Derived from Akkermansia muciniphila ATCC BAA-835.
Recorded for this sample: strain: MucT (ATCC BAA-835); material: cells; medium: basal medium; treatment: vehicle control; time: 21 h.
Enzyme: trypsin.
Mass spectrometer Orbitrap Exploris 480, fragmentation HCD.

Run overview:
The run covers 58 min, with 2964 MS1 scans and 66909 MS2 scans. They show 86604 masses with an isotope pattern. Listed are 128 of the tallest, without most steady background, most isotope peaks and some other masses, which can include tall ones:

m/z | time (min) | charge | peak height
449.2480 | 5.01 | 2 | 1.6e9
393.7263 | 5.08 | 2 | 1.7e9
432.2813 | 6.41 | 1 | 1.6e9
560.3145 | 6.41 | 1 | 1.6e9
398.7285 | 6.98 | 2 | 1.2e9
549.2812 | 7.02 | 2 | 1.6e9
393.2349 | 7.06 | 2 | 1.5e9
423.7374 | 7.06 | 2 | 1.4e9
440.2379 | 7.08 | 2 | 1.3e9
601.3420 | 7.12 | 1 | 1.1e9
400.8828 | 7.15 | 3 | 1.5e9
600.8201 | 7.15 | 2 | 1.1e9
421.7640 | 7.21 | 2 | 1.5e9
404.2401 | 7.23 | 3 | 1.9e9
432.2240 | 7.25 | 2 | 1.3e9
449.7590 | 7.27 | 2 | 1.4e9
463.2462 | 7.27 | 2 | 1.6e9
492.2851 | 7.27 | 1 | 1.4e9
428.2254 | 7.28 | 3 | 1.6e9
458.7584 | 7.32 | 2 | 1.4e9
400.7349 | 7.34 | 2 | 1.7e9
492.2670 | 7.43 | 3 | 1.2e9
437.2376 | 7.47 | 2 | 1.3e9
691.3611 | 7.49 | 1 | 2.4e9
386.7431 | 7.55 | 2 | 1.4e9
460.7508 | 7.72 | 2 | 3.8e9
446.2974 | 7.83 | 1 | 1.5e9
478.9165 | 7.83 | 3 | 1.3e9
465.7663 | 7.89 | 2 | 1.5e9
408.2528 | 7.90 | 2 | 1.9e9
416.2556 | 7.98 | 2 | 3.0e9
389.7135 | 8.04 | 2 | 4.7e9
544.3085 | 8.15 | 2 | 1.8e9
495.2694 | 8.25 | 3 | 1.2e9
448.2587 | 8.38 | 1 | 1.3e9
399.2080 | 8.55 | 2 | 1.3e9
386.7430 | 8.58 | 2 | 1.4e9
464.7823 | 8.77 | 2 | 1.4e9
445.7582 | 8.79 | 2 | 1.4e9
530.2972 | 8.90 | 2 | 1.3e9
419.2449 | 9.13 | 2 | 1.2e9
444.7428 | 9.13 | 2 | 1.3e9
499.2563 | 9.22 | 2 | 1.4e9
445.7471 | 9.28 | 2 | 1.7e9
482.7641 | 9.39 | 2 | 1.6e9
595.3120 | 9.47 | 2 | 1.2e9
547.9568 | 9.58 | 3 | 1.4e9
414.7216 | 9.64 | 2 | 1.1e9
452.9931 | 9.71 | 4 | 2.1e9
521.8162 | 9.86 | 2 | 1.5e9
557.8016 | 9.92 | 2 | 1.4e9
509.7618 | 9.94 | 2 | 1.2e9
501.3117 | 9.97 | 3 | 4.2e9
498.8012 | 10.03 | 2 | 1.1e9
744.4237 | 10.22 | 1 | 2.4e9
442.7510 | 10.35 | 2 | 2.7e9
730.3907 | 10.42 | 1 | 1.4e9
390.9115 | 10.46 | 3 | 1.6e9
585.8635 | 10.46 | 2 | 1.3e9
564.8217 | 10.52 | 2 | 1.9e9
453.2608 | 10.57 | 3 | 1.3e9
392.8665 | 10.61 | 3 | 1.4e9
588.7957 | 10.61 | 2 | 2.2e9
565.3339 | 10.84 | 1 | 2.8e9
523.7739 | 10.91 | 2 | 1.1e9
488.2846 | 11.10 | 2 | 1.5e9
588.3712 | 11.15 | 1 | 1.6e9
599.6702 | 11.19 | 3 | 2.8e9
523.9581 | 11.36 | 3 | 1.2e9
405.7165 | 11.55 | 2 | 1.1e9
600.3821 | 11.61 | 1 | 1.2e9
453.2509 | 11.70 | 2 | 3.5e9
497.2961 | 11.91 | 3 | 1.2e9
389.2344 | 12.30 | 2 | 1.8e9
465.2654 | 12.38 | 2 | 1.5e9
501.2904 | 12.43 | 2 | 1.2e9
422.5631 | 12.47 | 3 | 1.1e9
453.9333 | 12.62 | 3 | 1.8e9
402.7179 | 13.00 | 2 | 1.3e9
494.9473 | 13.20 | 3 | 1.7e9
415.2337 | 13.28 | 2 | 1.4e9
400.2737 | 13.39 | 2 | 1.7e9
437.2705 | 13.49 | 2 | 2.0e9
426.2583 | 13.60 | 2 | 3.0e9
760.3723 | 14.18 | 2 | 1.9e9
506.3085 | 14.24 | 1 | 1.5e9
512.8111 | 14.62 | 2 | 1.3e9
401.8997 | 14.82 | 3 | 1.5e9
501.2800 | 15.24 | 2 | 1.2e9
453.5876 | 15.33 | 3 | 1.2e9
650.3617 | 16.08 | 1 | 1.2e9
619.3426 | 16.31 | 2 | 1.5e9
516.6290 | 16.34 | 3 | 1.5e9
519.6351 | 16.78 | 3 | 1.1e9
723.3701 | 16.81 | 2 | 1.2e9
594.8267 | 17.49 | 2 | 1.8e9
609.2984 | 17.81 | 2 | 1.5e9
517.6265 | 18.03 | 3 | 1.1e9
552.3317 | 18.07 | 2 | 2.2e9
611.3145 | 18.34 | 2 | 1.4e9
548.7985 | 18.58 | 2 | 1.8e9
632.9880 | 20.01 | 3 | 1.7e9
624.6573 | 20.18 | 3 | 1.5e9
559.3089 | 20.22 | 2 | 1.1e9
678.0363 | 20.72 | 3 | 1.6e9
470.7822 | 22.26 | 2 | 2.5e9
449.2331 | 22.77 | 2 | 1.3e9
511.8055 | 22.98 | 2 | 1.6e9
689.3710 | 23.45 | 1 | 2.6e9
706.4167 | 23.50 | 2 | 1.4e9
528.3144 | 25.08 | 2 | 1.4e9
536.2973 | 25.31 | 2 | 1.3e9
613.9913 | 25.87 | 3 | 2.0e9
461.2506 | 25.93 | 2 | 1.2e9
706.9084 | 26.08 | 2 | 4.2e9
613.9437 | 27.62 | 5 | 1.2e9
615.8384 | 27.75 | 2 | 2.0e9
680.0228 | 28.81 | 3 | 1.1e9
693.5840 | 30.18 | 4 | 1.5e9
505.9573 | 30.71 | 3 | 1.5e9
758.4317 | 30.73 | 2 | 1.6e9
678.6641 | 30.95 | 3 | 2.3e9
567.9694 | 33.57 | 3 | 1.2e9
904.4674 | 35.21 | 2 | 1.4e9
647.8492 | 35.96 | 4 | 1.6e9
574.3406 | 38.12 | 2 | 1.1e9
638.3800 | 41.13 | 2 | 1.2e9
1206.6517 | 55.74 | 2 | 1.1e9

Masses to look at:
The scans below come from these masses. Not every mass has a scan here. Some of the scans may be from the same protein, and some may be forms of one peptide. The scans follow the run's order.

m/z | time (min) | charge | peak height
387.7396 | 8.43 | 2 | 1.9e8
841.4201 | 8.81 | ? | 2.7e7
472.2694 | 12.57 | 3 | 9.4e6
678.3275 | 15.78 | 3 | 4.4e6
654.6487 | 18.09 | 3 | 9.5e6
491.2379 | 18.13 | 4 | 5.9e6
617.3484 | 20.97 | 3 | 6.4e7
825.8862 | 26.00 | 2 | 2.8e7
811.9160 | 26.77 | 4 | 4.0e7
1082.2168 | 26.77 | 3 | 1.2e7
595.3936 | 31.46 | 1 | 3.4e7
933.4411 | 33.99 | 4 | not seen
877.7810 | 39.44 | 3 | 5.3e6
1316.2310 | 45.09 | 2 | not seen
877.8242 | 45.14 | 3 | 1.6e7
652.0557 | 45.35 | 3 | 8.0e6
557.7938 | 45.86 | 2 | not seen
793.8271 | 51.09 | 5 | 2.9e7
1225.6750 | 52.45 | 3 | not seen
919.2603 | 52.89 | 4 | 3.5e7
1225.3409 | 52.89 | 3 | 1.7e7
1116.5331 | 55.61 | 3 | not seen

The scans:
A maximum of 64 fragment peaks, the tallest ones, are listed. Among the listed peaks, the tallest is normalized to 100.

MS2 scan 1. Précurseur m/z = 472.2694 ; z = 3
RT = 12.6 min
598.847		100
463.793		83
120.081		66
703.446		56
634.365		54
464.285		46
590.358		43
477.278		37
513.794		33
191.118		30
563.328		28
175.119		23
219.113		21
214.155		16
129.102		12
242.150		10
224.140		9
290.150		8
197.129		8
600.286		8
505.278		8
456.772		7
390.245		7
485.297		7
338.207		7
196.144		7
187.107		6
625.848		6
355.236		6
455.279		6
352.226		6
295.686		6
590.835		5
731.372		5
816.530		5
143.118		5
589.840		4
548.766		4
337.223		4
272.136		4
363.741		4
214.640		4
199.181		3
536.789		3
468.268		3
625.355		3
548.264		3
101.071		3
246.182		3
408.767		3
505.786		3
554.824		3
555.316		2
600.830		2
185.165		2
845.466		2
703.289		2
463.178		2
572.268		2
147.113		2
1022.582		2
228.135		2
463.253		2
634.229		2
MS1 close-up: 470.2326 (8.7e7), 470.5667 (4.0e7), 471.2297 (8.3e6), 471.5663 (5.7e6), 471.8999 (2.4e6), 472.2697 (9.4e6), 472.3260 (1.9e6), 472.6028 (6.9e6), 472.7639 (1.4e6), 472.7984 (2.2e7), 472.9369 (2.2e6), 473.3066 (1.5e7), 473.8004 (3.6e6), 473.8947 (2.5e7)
Proposed peptide: FAAVNGELKPGRR
Posterior probability: 0.99
From: Kelch repeat-containing protein (Amuc_1425, B2UKX4)
Matched peaks:
y11^2+	598.847
F immonium	120.081
y12^2+	634.365
y9^2+	513.794
a2	191.118
y10^2+	563.328
y1	175.119
b2	219.113
b3	290.150
b10-18^2+	505.278
y8^2+	456.772
y4	485.297
y12-17^2+	625.848
y11-18^2+	589.840
b3-18	272.136
y6^2+	363.741
y4-17	468.268
y12-18^2+	625.355
Likely interfering peptide: QLLLSSKR, charge 2, m/z 472.80; its peaks: b2 242.150, b3 355.236, y3 390.245, y4 477.278, y5 590.358, y6 703.446, y7 816.530

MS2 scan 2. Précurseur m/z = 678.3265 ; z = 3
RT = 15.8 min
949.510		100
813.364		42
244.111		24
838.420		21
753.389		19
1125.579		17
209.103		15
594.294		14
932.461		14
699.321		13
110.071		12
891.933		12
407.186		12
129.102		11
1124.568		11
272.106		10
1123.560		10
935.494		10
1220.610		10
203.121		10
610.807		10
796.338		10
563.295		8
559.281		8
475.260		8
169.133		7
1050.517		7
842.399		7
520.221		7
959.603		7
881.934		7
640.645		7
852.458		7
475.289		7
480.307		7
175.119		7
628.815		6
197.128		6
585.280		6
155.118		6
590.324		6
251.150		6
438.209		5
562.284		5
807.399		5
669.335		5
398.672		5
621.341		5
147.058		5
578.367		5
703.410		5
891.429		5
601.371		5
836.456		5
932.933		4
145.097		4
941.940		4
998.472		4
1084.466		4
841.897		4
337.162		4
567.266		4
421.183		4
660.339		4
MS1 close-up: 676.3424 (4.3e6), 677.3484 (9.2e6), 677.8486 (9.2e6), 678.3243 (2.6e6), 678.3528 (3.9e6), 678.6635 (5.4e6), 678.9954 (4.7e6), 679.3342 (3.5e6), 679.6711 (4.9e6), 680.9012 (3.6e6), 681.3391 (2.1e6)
Proposed peptide: AHGATFNNPC(pam)PVYDAKTR
Posterior probability: 0.90
From: exo-alpha-sialidase (Amuc_0625, B2UPI5)
Matched peaks:
y8	949.510
b8	813.364
internal PC(pam)-28	244.111
y6	753.389
b2	209.103
b7	699.321
H immonium	110.071
b8^2+	407.186
y9 13C	1124.568
internal PC(pam)	272.106
y9	1123.560
y10	1220.610
y10^2+	610.807
b8-17	796.338
y8^2+	475.260
internal PV-28	169.133
y7	852.458
y1	175.119
internal PV	197.128
b6	585.280
y5	590.324
b5	438.209
y9^2+	562.284
b8-17^2+	398.672
b10	1084.466
b4	337.162
b6-18	567.266

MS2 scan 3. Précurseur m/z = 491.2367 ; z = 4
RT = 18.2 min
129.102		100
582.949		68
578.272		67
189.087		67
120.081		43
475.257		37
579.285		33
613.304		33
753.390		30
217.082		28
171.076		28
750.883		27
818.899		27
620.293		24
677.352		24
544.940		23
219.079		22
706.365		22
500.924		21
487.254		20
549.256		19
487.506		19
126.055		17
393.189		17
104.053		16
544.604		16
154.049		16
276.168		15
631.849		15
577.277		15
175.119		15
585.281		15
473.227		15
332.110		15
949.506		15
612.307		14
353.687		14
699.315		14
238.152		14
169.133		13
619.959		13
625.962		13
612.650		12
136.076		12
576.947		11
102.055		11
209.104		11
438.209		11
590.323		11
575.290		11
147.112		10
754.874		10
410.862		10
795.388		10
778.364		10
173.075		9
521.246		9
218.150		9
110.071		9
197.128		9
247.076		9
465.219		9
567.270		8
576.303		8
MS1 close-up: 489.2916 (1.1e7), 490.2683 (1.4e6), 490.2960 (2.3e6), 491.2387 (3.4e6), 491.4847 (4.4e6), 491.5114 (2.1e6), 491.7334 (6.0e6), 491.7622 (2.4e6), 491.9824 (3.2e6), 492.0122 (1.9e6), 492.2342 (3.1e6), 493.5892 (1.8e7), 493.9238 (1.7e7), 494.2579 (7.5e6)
Compared with scan 2, the neutral mass is about 71.04 Da lighter. Recurring here: that scan's b5, b6, b7, y1, y5, y6, y8 and y8^2+. Moved by the same mass, divided by the ion's charge: that scan's y10^2+ to 575.290.
Proposed peptide: AHGATFNNPCPVYDAKTR
Posterior probability: 0.99
From: exo-alpha-sialidase (Amuc_0625, B2UPI5)
Matched peaks:
F immonium	120.081
y8^2+	475.257
y6	753.390
y2	276.168
y1	175.119
b6	585.281
y8	949.506
b7	699.315
y4^2+	238.152
Y immonium	136.076
b2	209.104
b5	438.209
y5	590.323
y10^2+	575.290
H immonium	110.071
b6-18	567.270

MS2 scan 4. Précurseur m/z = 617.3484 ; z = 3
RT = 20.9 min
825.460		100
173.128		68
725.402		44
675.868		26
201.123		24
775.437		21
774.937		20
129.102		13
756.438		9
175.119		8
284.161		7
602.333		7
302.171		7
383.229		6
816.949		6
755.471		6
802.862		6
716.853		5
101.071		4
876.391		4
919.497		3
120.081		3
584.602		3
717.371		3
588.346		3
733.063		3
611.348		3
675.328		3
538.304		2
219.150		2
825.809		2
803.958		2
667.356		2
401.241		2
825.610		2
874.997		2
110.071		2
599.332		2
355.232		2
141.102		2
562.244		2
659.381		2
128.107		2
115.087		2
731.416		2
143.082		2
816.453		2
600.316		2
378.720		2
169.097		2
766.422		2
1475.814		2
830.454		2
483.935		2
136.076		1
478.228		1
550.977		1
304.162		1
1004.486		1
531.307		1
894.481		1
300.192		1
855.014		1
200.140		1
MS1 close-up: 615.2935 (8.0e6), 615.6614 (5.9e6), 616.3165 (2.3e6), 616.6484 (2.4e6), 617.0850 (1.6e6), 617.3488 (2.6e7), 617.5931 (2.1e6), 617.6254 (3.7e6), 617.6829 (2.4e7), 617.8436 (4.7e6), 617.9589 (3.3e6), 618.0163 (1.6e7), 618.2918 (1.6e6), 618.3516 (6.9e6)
Proposed peptide: TVTVVFQRYPAGVKER
Posterior probability: 0.99
From: exo-alpha-sialidase (Amuc_0625, B2UPI5)
Matched peaks:
y14^2+	825.460
a2	173.128
y12^2+	725.402
y11^2+	675.868
b2	201.123
b7	775.437
y13^2+	774.937
y7	756.438
y1	175.119
b3-18	284.161
y10^2+	602.333
b3	302.171
b4-18	383.229
y14-17^2+	816.949
Q immonium	101.071
y8	919.497
F immonium	120.081
y5	588.346
precursor-18^3+	611.348
y9^2+	538.304
y11-17^2+	667.356
b4	401.241
y15^2+	874.997
internal PA-28	141.102
y6	659.381
y14-18^2+	816.453
y7^2+	378.720
internal PA	169.097
y13-17^2+	766.422
Y immonium	136.076
y2	304.162
internal VFQR	531.307
internal VTV	300.192

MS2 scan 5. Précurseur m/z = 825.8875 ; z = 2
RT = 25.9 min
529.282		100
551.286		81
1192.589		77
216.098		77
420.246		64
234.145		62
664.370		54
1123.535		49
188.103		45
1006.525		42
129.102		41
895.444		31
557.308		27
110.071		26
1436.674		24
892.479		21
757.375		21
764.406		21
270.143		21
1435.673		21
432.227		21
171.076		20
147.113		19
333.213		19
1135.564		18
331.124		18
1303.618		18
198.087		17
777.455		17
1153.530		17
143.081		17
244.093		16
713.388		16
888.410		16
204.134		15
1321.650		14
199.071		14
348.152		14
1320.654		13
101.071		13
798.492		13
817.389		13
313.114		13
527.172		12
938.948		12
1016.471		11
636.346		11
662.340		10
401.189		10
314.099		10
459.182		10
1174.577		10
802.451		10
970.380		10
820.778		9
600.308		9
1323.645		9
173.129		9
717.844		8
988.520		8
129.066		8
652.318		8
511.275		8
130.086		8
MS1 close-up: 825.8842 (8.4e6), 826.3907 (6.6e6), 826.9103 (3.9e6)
Proposed peptide: NTDQGENDIIMSVSK
Posterior probability: 0.50
Competing matches: NTDQGENDLIMSVSK 0.50
Leucine and isoleucine cannot be told apart here.
From: exo-alpha-sialidase (Amuc_0625, B2UPI5)
Matched peaks for the first candidate:
y5	551.286
y11	1192.589
b2	216.098
y4	420.246
y2	234.145
y6	664.370
a2	188.103
y9	1006.525
y1-18	129.102
y13 13C	1436.674
y8	892.479
y13	1435.673
y1	147.113
y3	333.213
y10	1135.564
b3	331.124
y12-17	1303.618
b2-18	198.087
y7	777.455
internal DQ	244.093
y12 13C	1321.650
b2-17	199.071
y12	1320.654
Q immonium	101.071
b3-18	313.114
b3-17	314.099
b4	459.182
y11-18	1174.577
b9-17	970.380
y9-18	988.520
y12-17^2+	652.318
y1-17	130.086
Likely interfering peptide: SLQGLHQMPMPPMGK, charge 2, m/z 826.41; its peaks: y2 204.134, y4 432.227, y5 529.282, b6 636.346, y7 757.375, b7 764.406, y8 888.410, b8 895.444, y9 1016.471, b10 1123.535, y10 1153.530, y12 1323.645

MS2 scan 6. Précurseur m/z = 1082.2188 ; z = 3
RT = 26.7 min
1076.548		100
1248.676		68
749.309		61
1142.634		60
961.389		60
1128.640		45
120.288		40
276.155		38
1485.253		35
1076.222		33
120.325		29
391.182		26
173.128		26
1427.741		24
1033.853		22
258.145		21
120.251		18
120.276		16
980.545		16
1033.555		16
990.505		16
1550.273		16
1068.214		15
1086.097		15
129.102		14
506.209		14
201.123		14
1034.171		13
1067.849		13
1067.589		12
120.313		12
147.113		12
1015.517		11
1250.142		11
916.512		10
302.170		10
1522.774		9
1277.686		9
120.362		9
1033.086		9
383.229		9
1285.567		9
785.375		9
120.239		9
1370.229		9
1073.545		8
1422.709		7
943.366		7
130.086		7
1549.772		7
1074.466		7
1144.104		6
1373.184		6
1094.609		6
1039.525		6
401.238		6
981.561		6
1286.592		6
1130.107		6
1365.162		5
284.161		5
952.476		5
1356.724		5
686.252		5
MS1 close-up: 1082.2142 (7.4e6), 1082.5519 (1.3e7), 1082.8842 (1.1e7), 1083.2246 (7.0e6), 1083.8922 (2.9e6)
Relative to scan 4, this peptide measures about 1394.61 Da heavier. The peaks in common include that scan's b2, b3 and b4. Shifted by that mass, divided by the ion's charge: scan 4's y11^2+ to 1373.184 (y23^2+ here), y12^2+ to 1422.709 (y24^2+ here), y14^2+ to 1522.774 (y26^2+ here).
Proposed peptide: TVTVVFQRYPAGVKERQPNIPDGWDDEK
Posterior probability: 0.99
From: exo-alpha-sialidase (Amuc_0625, B2UPI5)
Matched peaks:
precursor-17^3+	1076.548
b22^2+	1248.676
y6	749.309
b20^2+	1142.634
y8	961.389
y2	276.155
b26^2+	1485.253
precursor-18^3+	1076.222
y3	391.182
a2	173.128
b25^2+	1427.741
y2-18	258.145
b17^2+	980.545
b27^2+ 13C	1550.273
b19^2+	1086.097
y1-18	129.102
y4	506.209
b2	201.123
y1	147.113
y26^3+	1015.517
b16^2+	916.512
b3	302.170
y26^2+	1522.774
b4-18	383.229
y11	1285.567
y13^2+	785.375
b24^2+	1370.229
y24^2+	1422.709
y8-18	943.366
y1-17	130.086
b27^2+	1549.772
y9	1074.466
y23^2+	1373.184
b9	1094.609
b4	401.238
b3-18	284.161

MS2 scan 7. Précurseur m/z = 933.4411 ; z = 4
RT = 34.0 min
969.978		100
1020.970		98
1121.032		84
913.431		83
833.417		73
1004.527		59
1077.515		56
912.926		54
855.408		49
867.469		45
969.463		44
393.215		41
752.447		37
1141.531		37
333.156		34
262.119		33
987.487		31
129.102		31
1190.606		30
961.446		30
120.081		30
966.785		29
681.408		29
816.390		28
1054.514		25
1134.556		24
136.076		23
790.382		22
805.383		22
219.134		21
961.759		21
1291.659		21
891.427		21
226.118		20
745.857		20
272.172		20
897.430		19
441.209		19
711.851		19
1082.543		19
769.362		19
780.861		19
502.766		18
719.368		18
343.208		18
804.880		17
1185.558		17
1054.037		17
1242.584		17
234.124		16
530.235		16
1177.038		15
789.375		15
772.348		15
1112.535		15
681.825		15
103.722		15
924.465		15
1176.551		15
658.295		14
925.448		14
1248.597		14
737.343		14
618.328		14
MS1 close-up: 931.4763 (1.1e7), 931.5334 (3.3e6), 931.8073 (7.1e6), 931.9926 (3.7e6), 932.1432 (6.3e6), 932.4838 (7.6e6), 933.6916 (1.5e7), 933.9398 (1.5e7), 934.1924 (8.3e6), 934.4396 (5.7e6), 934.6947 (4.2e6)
Proposed peptide: KYTPQTNPGFNNQSLCLDTADMTWHDAGPIAAPR
Posterior probability: 0.99
From: Kelch repeat-containing protein (Amuc_1425, B2UKX4)
Matched peaks:
y19^2+	1020.970
y21^2+	1121.032
b8-17	913.431
b7	833.417
y10	1004.527
y20^2+	1077.515
y17^2+	912.926
y16^2+	855.408
y9	867.469
y18^2+	969.463
b3	393.215
y8	752.447
internal FN	262.119
b9	987.487
y11	1190.606
F immonium	120.081
y27^3+	966.785
y7	681.408
b7-17	816.390
b10	1134.556
Y immonium	136.076
y22^3+	790.382
y15^2+ 13C	805.383
y12	1291.659
internal PQ	226.118
b13^2+	745.857
y2	272.172
b16^2+	897.430
internal PQTN	441.209
y13^2+	711.851
y14^2+	769.362
b14-17^2+	780.861
y10^2+	502.766
b6	719.368
y3	343.208
y15^2+	804.880
internal FN-28	234.124
internal PGFNN	530.235
b14^2+	789.375
b12^2+	681.825
y22-17^2+	1176.551
internal PGFNNQ	658.295
b11	1248.597
b13-17^2+	737.343
b5	618.328

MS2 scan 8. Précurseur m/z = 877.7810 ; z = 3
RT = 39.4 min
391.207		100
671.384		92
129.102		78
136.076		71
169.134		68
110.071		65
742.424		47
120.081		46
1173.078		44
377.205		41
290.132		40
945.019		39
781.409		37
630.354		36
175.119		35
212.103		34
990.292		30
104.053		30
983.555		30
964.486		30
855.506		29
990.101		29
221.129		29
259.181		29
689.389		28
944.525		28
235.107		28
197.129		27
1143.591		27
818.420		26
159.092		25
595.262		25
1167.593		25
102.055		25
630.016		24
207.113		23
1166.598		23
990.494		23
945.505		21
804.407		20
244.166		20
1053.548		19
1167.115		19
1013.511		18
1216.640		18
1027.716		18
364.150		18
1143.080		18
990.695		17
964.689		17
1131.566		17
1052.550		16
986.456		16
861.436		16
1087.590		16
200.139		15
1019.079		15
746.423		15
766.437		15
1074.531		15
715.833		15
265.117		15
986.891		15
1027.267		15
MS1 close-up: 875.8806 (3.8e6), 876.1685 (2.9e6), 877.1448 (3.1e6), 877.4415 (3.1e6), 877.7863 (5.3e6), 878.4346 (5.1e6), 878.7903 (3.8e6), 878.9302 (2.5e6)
Proposed peptide: not identified

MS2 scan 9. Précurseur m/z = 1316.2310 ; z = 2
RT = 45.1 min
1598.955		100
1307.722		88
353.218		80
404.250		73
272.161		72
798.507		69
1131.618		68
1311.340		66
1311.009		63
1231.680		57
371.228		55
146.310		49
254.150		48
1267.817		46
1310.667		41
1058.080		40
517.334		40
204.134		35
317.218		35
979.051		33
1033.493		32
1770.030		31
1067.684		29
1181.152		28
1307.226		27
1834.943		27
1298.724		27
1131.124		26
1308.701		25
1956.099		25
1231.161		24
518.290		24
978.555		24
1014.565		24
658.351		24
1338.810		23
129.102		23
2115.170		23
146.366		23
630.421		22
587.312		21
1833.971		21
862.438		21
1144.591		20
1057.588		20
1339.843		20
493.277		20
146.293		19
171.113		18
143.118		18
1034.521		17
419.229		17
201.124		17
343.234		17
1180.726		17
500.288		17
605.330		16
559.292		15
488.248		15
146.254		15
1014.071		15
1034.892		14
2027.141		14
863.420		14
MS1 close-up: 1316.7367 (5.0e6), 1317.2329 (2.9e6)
Proposed peptide: AVTVFSAGEGNPYASIRIPALLSIGK
Posterior probability: 0.99
From: exo-alpha-sialidase (Amuc_0625, B2UPI5)
Matched peaks:
y15	1598.955
precursor-17^2+	1307.722
b4-18	353.218
y4	404.250
b3	272.161
y8	798.507
y22^2+ 13C	1131.618
b4	371.228
b3-18	254.150
y12	1267.817
b21^2+	1058.080
y5	517.334
y2	204.134
y3	317.218
y19^2+ 13C	979.051
b11	1033.493
y17	1770.030
y10	1067.684
precursor-18^2+	1307.226
y22^2+	1131.124
y19	1956.099
y24^2+	1231.161
b5	518.290
y19^2+	978.555
y20^2+ 13C	1014.565
b7-18	658.351
y1-18	129.102
y6	630.421
b6-18	587.312
b18	1833.971
b9	862.438
y21^2+	1057.588
b2	171.113
a2	143.118
internal VT	201.124
a4	343.234
b5-18	500.288
b6	605.330
y20^2+	1014.071
y20	2027.141

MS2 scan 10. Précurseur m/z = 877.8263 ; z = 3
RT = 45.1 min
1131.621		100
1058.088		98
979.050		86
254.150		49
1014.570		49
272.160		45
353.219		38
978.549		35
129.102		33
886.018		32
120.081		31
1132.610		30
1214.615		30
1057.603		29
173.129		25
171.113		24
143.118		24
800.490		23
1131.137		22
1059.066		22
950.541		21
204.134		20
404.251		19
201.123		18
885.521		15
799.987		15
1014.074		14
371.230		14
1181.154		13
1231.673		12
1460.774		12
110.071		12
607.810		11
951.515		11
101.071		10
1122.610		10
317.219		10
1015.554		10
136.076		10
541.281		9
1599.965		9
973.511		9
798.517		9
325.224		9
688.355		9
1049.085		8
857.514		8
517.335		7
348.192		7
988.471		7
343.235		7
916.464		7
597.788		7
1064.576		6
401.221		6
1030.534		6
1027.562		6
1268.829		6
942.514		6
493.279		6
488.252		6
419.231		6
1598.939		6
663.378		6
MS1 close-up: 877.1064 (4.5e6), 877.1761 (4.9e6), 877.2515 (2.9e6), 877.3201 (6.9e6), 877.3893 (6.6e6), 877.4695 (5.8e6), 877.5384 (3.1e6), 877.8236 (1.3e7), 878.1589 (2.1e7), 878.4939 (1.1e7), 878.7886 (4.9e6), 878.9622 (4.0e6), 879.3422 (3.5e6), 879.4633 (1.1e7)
The same neutral mass as scan 9, in a different charge state and at about the same time. The peaks in common include that scan's y3, y4, y5, y8, y19^2+, y20^2+, y21^2+ and y22^2+.
Proposed peptide: AVTVFSAGEGNPYASIRIPALLSIGK
Posterior probability: 0.99
From: exo-alpha-sialidase (Amuc_0625, B2UPI5)
Matched peaks:
b3-18	254.150
b3	272.160
b4-18	353.219
y19^2+	978.549
y1-18	129.102
y17^2+ 13C	886.018
F immonium	120.081
y21^2+	1057.603
b2	171.113
a2	143.118
y15^2+ 13C	800.490
y22^2+	1131.137
y2	204.134
y4	404.251
y17^2+	885.521
y15^2+	799.987
y20^2+	1014.074
b4	371.230
y22-17^2+	1122.610
y3	317.219
Y immonium	136.076
y8	798.517
y21-17^2+	1049.085
y5	517.335
internal TVF	348.192
a4	343.235

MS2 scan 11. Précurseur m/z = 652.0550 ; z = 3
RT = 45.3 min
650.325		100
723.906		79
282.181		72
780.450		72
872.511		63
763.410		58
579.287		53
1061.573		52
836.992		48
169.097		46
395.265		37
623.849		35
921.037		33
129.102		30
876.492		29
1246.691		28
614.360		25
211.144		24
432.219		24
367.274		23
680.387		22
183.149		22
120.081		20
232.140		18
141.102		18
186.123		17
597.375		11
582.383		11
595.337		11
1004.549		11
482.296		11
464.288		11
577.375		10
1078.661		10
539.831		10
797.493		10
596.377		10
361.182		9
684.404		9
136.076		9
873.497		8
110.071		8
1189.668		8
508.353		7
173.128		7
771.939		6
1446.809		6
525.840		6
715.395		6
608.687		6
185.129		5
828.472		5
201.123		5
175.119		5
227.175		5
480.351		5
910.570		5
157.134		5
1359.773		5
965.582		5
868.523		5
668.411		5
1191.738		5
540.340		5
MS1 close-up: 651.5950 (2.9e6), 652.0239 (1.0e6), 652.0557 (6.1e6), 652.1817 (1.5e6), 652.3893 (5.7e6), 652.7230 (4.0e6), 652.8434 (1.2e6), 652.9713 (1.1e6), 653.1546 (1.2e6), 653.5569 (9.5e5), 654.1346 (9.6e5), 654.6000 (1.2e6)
Proposed peptide: IPALLSIGKGQLLAFAEGR
Posterior probability: 0.99
From: exo-alpha-sialidase (Amuc_0625, B2UPI5)
Matched peaks:
y6	650.325
y14^2+	723.906
b3	282.181
y15^2+	780.450
y17^2+	872.511
y7	763.410
y5	579.287
y10	1061.573
y16^2+	836.992
internal PA	169.097
b4	395.265
y12^2+	623.849
y18^2+	921.037
y8	876.492
y12	1246.691
y18^3+	614.360
b2	211.144
y4	432.219
y13^2+	680.387
a2	183.149
F immonium	120.081
y2	232.140
internal PA-28	141.102
internal GK	186.123
y11^2+	595.337
y9	1004.549
internal PALLS	482.296
b6-18	577.375
b11	1078.661
b11^2+	539.831
b16^2+	797.493
b12^2+	596.377
y3	361.182
y11	1189.668
b5	508.353
internal LS-28	173.128
y15-17^2+	771.939
y14	1446.809
y14-17^2+	715.395
internal AL	185.129
y16-17^2+	828.472
internal LS	201.123
y1	175.119
internal LL	227.175
a5	480.351
internal AL-28	157.134
y13	1359.773
b12	1191.738

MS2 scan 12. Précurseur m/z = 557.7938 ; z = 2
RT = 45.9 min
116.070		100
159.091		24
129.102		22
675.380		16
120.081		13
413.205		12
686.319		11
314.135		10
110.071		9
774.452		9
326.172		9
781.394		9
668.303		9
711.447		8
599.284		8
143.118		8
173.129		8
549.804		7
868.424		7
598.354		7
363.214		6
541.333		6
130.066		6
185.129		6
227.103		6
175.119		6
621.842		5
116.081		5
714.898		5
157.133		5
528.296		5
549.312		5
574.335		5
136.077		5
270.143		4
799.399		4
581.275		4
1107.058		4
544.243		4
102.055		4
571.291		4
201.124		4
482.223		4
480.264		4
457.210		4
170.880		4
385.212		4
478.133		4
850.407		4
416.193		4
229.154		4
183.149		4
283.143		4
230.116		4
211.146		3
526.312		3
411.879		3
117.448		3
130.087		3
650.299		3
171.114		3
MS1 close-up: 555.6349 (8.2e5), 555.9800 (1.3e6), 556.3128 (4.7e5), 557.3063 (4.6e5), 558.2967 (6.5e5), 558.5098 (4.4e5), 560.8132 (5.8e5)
Proposed peptide: SPEVWSISLP
Posterior probability: 0.99
From: Kelch repeat-containing protein (Amuc_1425, B2UKX4)
Matched peaks:
y1	116.070
W immonium	159.091
b4	413.205
b6	686.319
b3	314.135
internal PEV	326.172
b7-18	781.394
b6-18	668.303
b5	599.284
internal SI-28	173.129
b8-18	868.424
internal PE	227.103
b7	799.399
b5-18	581.275
E immonium	102.055
a5	571.291
internal SI	201.124
y2	229.154
y2-18	211.146

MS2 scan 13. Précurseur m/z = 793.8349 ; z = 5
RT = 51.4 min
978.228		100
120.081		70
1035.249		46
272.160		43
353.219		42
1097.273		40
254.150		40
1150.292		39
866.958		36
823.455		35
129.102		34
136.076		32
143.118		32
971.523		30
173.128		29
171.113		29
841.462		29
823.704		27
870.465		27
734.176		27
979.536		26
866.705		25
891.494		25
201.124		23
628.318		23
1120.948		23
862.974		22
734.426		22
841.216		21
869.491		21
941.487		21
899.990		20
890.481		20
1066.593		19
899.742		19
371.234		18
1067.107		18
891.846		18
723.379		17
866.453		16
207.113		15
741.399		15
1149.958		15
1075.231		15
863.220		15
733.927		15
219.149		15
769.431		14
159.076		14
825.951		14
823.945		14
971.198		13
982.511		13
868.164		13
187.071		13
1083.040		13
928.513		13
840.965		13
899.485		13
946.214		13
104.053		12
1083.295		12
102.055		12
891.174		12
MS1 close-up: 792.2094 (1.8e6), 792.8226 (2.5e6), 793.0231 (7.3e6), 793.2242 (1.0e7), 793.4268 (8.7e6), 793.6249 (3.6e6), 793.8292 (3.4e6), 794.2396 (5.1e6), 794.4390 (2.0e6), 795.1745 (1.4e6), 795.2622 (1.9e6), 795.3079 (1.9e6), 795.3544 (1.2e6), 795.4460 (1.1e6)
Compared with scan 10, the neutral mass is about 1333.68 Da heavier. Recurring here: scan 10's b2, b3 and b4.
Proposed peptide: AVTVFSAGEGNPYASIRIPALLSIGKGQLLAFAEGRYK
Posterior probability: 0.90
From: exo-alpha-sialidase (Amuc_0625, B2UPI5)
Matched peaks:
y27^3+	978.228
F immonium	120.081
y29^3+	1035.249
b3	272.160
b4-18	353.219
y31^3+	1097.273
b3-18	254.150
y33^3+ 13C	1150.292
y1-18	129.102
Y immonium	136.076
a2	143.118
internal VT-28	173.128
b2	171.113
internal VT	201.124
y32^3+	1120.948
y16^2+	869.491
y8	941.487
b4	371.234
y6	723.379
y33^3+	1149.958
y14^2+	769.431
internal SA	159.076
b29^3+	971.198
internal GE	187.071
E immonium	102.055

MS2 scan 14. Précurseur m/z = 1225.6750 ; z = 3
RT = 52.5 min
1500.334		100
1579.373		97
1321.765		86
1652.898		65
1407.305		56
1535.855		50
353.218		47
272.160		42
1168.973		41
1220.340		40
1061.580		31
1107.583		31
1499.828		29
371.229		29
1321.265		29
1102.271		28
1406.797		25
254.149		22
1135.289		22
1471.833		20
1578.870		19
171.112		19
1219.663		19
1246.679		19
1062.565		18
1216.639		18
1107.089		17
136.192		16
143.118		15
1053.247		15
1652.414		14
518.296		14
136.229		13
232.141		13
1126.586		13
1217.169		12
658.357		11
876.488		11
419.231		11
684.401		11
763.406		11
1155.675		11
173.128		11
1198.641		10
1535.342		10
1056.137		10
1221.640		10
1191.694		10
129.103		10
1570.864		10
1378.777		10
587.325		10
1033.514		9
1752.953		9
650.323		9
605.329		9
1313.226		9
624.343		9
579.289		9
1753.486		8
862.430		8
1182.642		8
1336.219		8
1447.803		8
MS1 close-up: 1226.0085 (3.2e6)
Against scan 13, the neutral mass is about 290.13 Da lighter. The peaks in common include that scan's b2, b3 and b4.
Proposed peptide: AVTVFSAGEGNPYASIRIPALLSIGKGQ(deam)LLAFAEGR
Posterior probability: 0.55
Competing matches: AVTVFSAGEGN(deam)PYASIRIPALLSIGKGQLLAFAEGR 0.15; AVTVFSAGEGNPYASIRIPALLSIGKGQLLAFAEGR with an M+1 precursor 0.05
From: exo-alpha-sialidase (Amuc_0625, B2UPI5), if the peptide is right
Matched peaks for the first candidate:
y29^2+	1500.334
y31^2+	1579.373
y25^2+	1321.765
y32^2+	1652.898
y27^2+	1407.305
y30^2+	1535.855
b4-18	353.218
b3	272.160
y34^3+	1168.973
b4	371.229
b3-18	254.149
y33^3+	1135.289
y28^2+	1471.833
b2	171.112
precursor-18^3+	1219.663
y10	1062.565
a2	143.118
b5	518.296
y2	232.141
b7-18	658.357
y8	876.488
y7	763.406
y20^2+	1056.137
y23^2+	1191.694
y31-17^2+	1570.864
y26^2+	1378.777
b6-18	587.325
b11	1033.514
y34^2+	1752.953
y6	650.323
b6	605.329
y25-17^2+	1313.226
y12^2+	624.343
y5	579.289
b9	862.430
y14	1447.803

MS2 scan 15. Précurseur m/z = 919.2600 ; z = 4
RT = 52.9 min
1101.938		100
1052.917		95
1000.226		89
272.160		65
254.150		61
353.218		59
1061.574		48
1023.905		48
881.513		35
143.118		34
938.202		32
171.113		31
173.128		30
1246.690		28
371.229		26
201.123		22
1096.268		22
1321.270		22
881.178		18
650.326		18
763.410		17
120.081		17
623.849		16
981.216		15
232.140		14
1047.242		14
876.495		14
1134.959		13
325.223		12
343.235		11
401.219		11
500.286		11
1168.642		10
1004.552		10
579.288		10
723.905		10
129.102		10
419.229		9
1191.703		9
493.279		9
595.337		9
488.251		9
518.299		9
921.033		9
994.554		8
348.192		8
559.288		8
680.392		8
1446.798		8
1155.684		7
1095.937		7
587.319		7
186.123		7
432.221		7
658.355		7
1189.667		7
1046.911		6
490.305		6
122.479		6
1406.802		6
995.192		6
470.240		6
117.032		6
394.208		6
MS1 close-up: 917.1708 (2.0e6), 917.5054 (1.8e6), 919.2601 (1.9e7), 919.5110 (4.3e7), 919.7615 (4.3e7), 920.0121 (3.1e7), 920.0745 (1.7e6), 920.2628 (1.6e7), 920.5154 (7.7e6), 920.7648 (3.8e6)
Relative to scan 13, this peptide measures about 291.13 Da lighter. Recurring here: scan 13's b2, b3 and b4. Shifted by that mass, divided by the ion's charge: scan 13's y27^3+ to 881.178 (y25^3+ here), y29^3+ to 938.202 (y27^3+ here), y31^3+ to 1000.226 (y29^3+ here), y32^3+ to 1023.905 (y30^3+ here), y33^3+ to 1052.917 (y31^3+ here).
Proposed peptide: AVTVFSAGEGNPYASIRIPALLSIGKGQLLAFAEGR
Posterior probability: 0.99
From: exo-alpha-sialidase (Amuc_0625, B2UPI5)
Matched peaks:
y32^3+	1101.938
y31^3+	1052.917
y29^3+	1000.226
b3	272.160
b3-18	254.150
b4-18	353.218
y10	1061.574
y30^3+	1023.905
y25^3+ 13C	881.513
a2	143.118
y27^3+	938.202
b2	171.113
internal VT-28	173.128
y12	1246.690
b4	371.229
internal VT	201.123
y25^2+	1321.270
y25^3+	881.178
y6	650.326
y7	763.410
F immonium	120.081
y12^2+	623.849
y28^3+	981.216
y2	232.140
y8	876.495
y33^3+	1134.959
a4	343.235
b5-18	500.286
y34^3+	1168.642
y9	1004.552
y5	579.288
y14^2+	723.905
y11^2+	595.337
b5	518.299
y18^2+	921.033
internal TVF	348.192
y13^2+	680.392
y14	1446.798
y22^2+	1155.684
b6-18	587.319
internal GK	186.123
y4	432.221
b7-18	658.355
y11	1189.667
a5	490.305
y27^2+	1406.802

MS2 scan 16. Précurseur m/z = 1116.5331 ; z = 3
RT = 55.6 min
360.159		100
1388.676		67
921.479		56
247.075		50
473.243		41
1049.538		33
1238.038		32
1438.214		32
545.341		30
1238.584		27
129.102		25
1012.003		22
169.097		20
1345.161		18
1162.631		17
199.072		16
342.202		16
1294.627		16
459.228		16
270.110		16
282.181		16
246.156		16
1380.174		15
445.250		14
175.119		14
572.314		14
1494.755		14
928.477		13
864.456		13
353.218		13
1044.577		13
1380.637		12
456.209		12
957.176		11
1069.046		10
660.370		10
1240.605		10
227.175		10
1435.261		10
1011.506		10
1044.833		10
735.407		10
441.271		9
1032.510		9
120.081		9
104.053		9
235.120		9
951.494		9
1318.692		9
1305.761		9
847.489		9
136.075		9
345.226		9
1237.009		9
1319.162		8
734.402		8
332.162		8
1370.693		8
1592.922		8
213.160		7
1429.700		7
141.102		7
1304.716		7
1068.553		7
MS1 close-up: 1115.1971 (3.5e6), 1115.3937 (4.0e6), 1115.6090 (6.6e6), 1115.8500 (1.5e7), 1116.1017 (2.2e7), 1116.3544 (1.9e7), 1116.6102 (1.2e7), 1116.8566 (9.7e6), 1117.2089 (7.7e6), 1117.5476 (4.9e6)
Proposed peptide: unidentified

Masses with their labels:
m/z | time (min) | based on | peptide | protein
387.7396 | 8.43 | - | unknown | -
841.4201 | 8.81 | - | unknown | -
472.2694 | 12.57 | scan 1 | FAAVNGELKPGRR | Kelch repeat-containing protein (B2UKX4)
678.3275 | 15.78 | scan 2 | AHGATFNNPC(pam)PVYDAKTR | exo-alpha-sialidase (B2UPI5)
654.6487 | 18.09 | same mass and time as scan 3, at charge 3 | AHGATFNNPCPVYDAKTR | exo-alpha-sialidase (B2UPI5)
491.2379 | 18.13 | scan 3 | AHGATFNNPCPVYDAKTR | exo-alpha-sialidase (B2UPI5)
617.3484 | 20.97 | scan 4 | TVTVVFQRYPAGVKER | exo-alpha-sialidase (B2UPI5)
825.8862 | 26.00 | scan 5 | NTDQGENDIIMSVSK (I or L uncertain) | exo-alpha-sialidase (B2UPI5)
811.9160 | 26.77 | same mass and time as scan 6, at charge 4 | TVTVVFQRYPAGVKERQPNIPDGWDDEK | exo-alpha-sialidase (B2UPI5)
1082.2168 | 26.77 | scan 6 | TVTVVFQRYPAGVKERQPNIPDGWDDEK | exo-alpha-sialidase (B2UPI5)
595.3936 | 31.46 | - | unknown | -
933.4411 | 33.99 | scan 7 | KYTPQTNPGFNNQSLCLDTADMTWHDAGPIAAPR | Kelch repeat-containing protein (B2UKX4)
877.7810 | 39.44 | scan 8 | unknown | -
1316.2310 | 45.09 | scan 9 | AVTVFSAGEGNPYASIRIPALLSIGK | exo-alpha-sialidase (B2UPI5)
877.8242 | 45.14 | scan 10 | AVTVFSAGEGNPYASIRIPALLSIGK | exo-alpha-sialidase (B2UPI5)
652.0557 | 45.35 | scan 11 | IPALLSIGKGQLLAFAEGR | exo-alpha-sialidase (B2UPI5)
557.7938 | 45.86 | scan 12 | SPEVWSISLP | Kelch repeat-containing protein (B2UKX4)
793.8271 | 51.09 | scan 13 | AVTVFSAGEGNPYASIRIPALLSIGKGQLLAFAEGRYK | exo-alpha-sialidase (B2UPI5)
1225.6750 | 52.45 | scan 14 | AVTVFSAGEGNPYASIRIPALLSIGKGQ(deam)LLAFAEGR (uncertain) | exo-alpha-sialidase (B2UPI5), if the peptide is right
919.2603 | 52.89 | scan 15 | AVTVFSAGEGNPYASIRIPALLSIGKGQLLAFAEGR | exo-alpha-sialidase (B2UPI5)
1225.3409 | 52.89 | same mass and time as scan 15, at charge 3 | AVTVFSAGEGNPYASIRIPALLSIGKGQLLAFAEGR | exo-alpha-sialidase (B2UPI5)
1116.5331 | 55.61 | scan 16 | unknown | -

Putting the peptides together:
- Scans 1, 7 and 12: 3 peptides of Kelch repeat-containing protein (Amuc_1425, B2UKX4). These scans cover residues 260-293 and 305-327 of its 327 residues.
- Scans 2, 3, 4, 5, 6, 9, 10, 11, 13 and 15: 8 peptides of exo-alpha-sialidase (Amuc_0625, B2UPI5). These scans cover residues 50-102 and 117-162 of its 419 residues. Scan 14 may belong here too.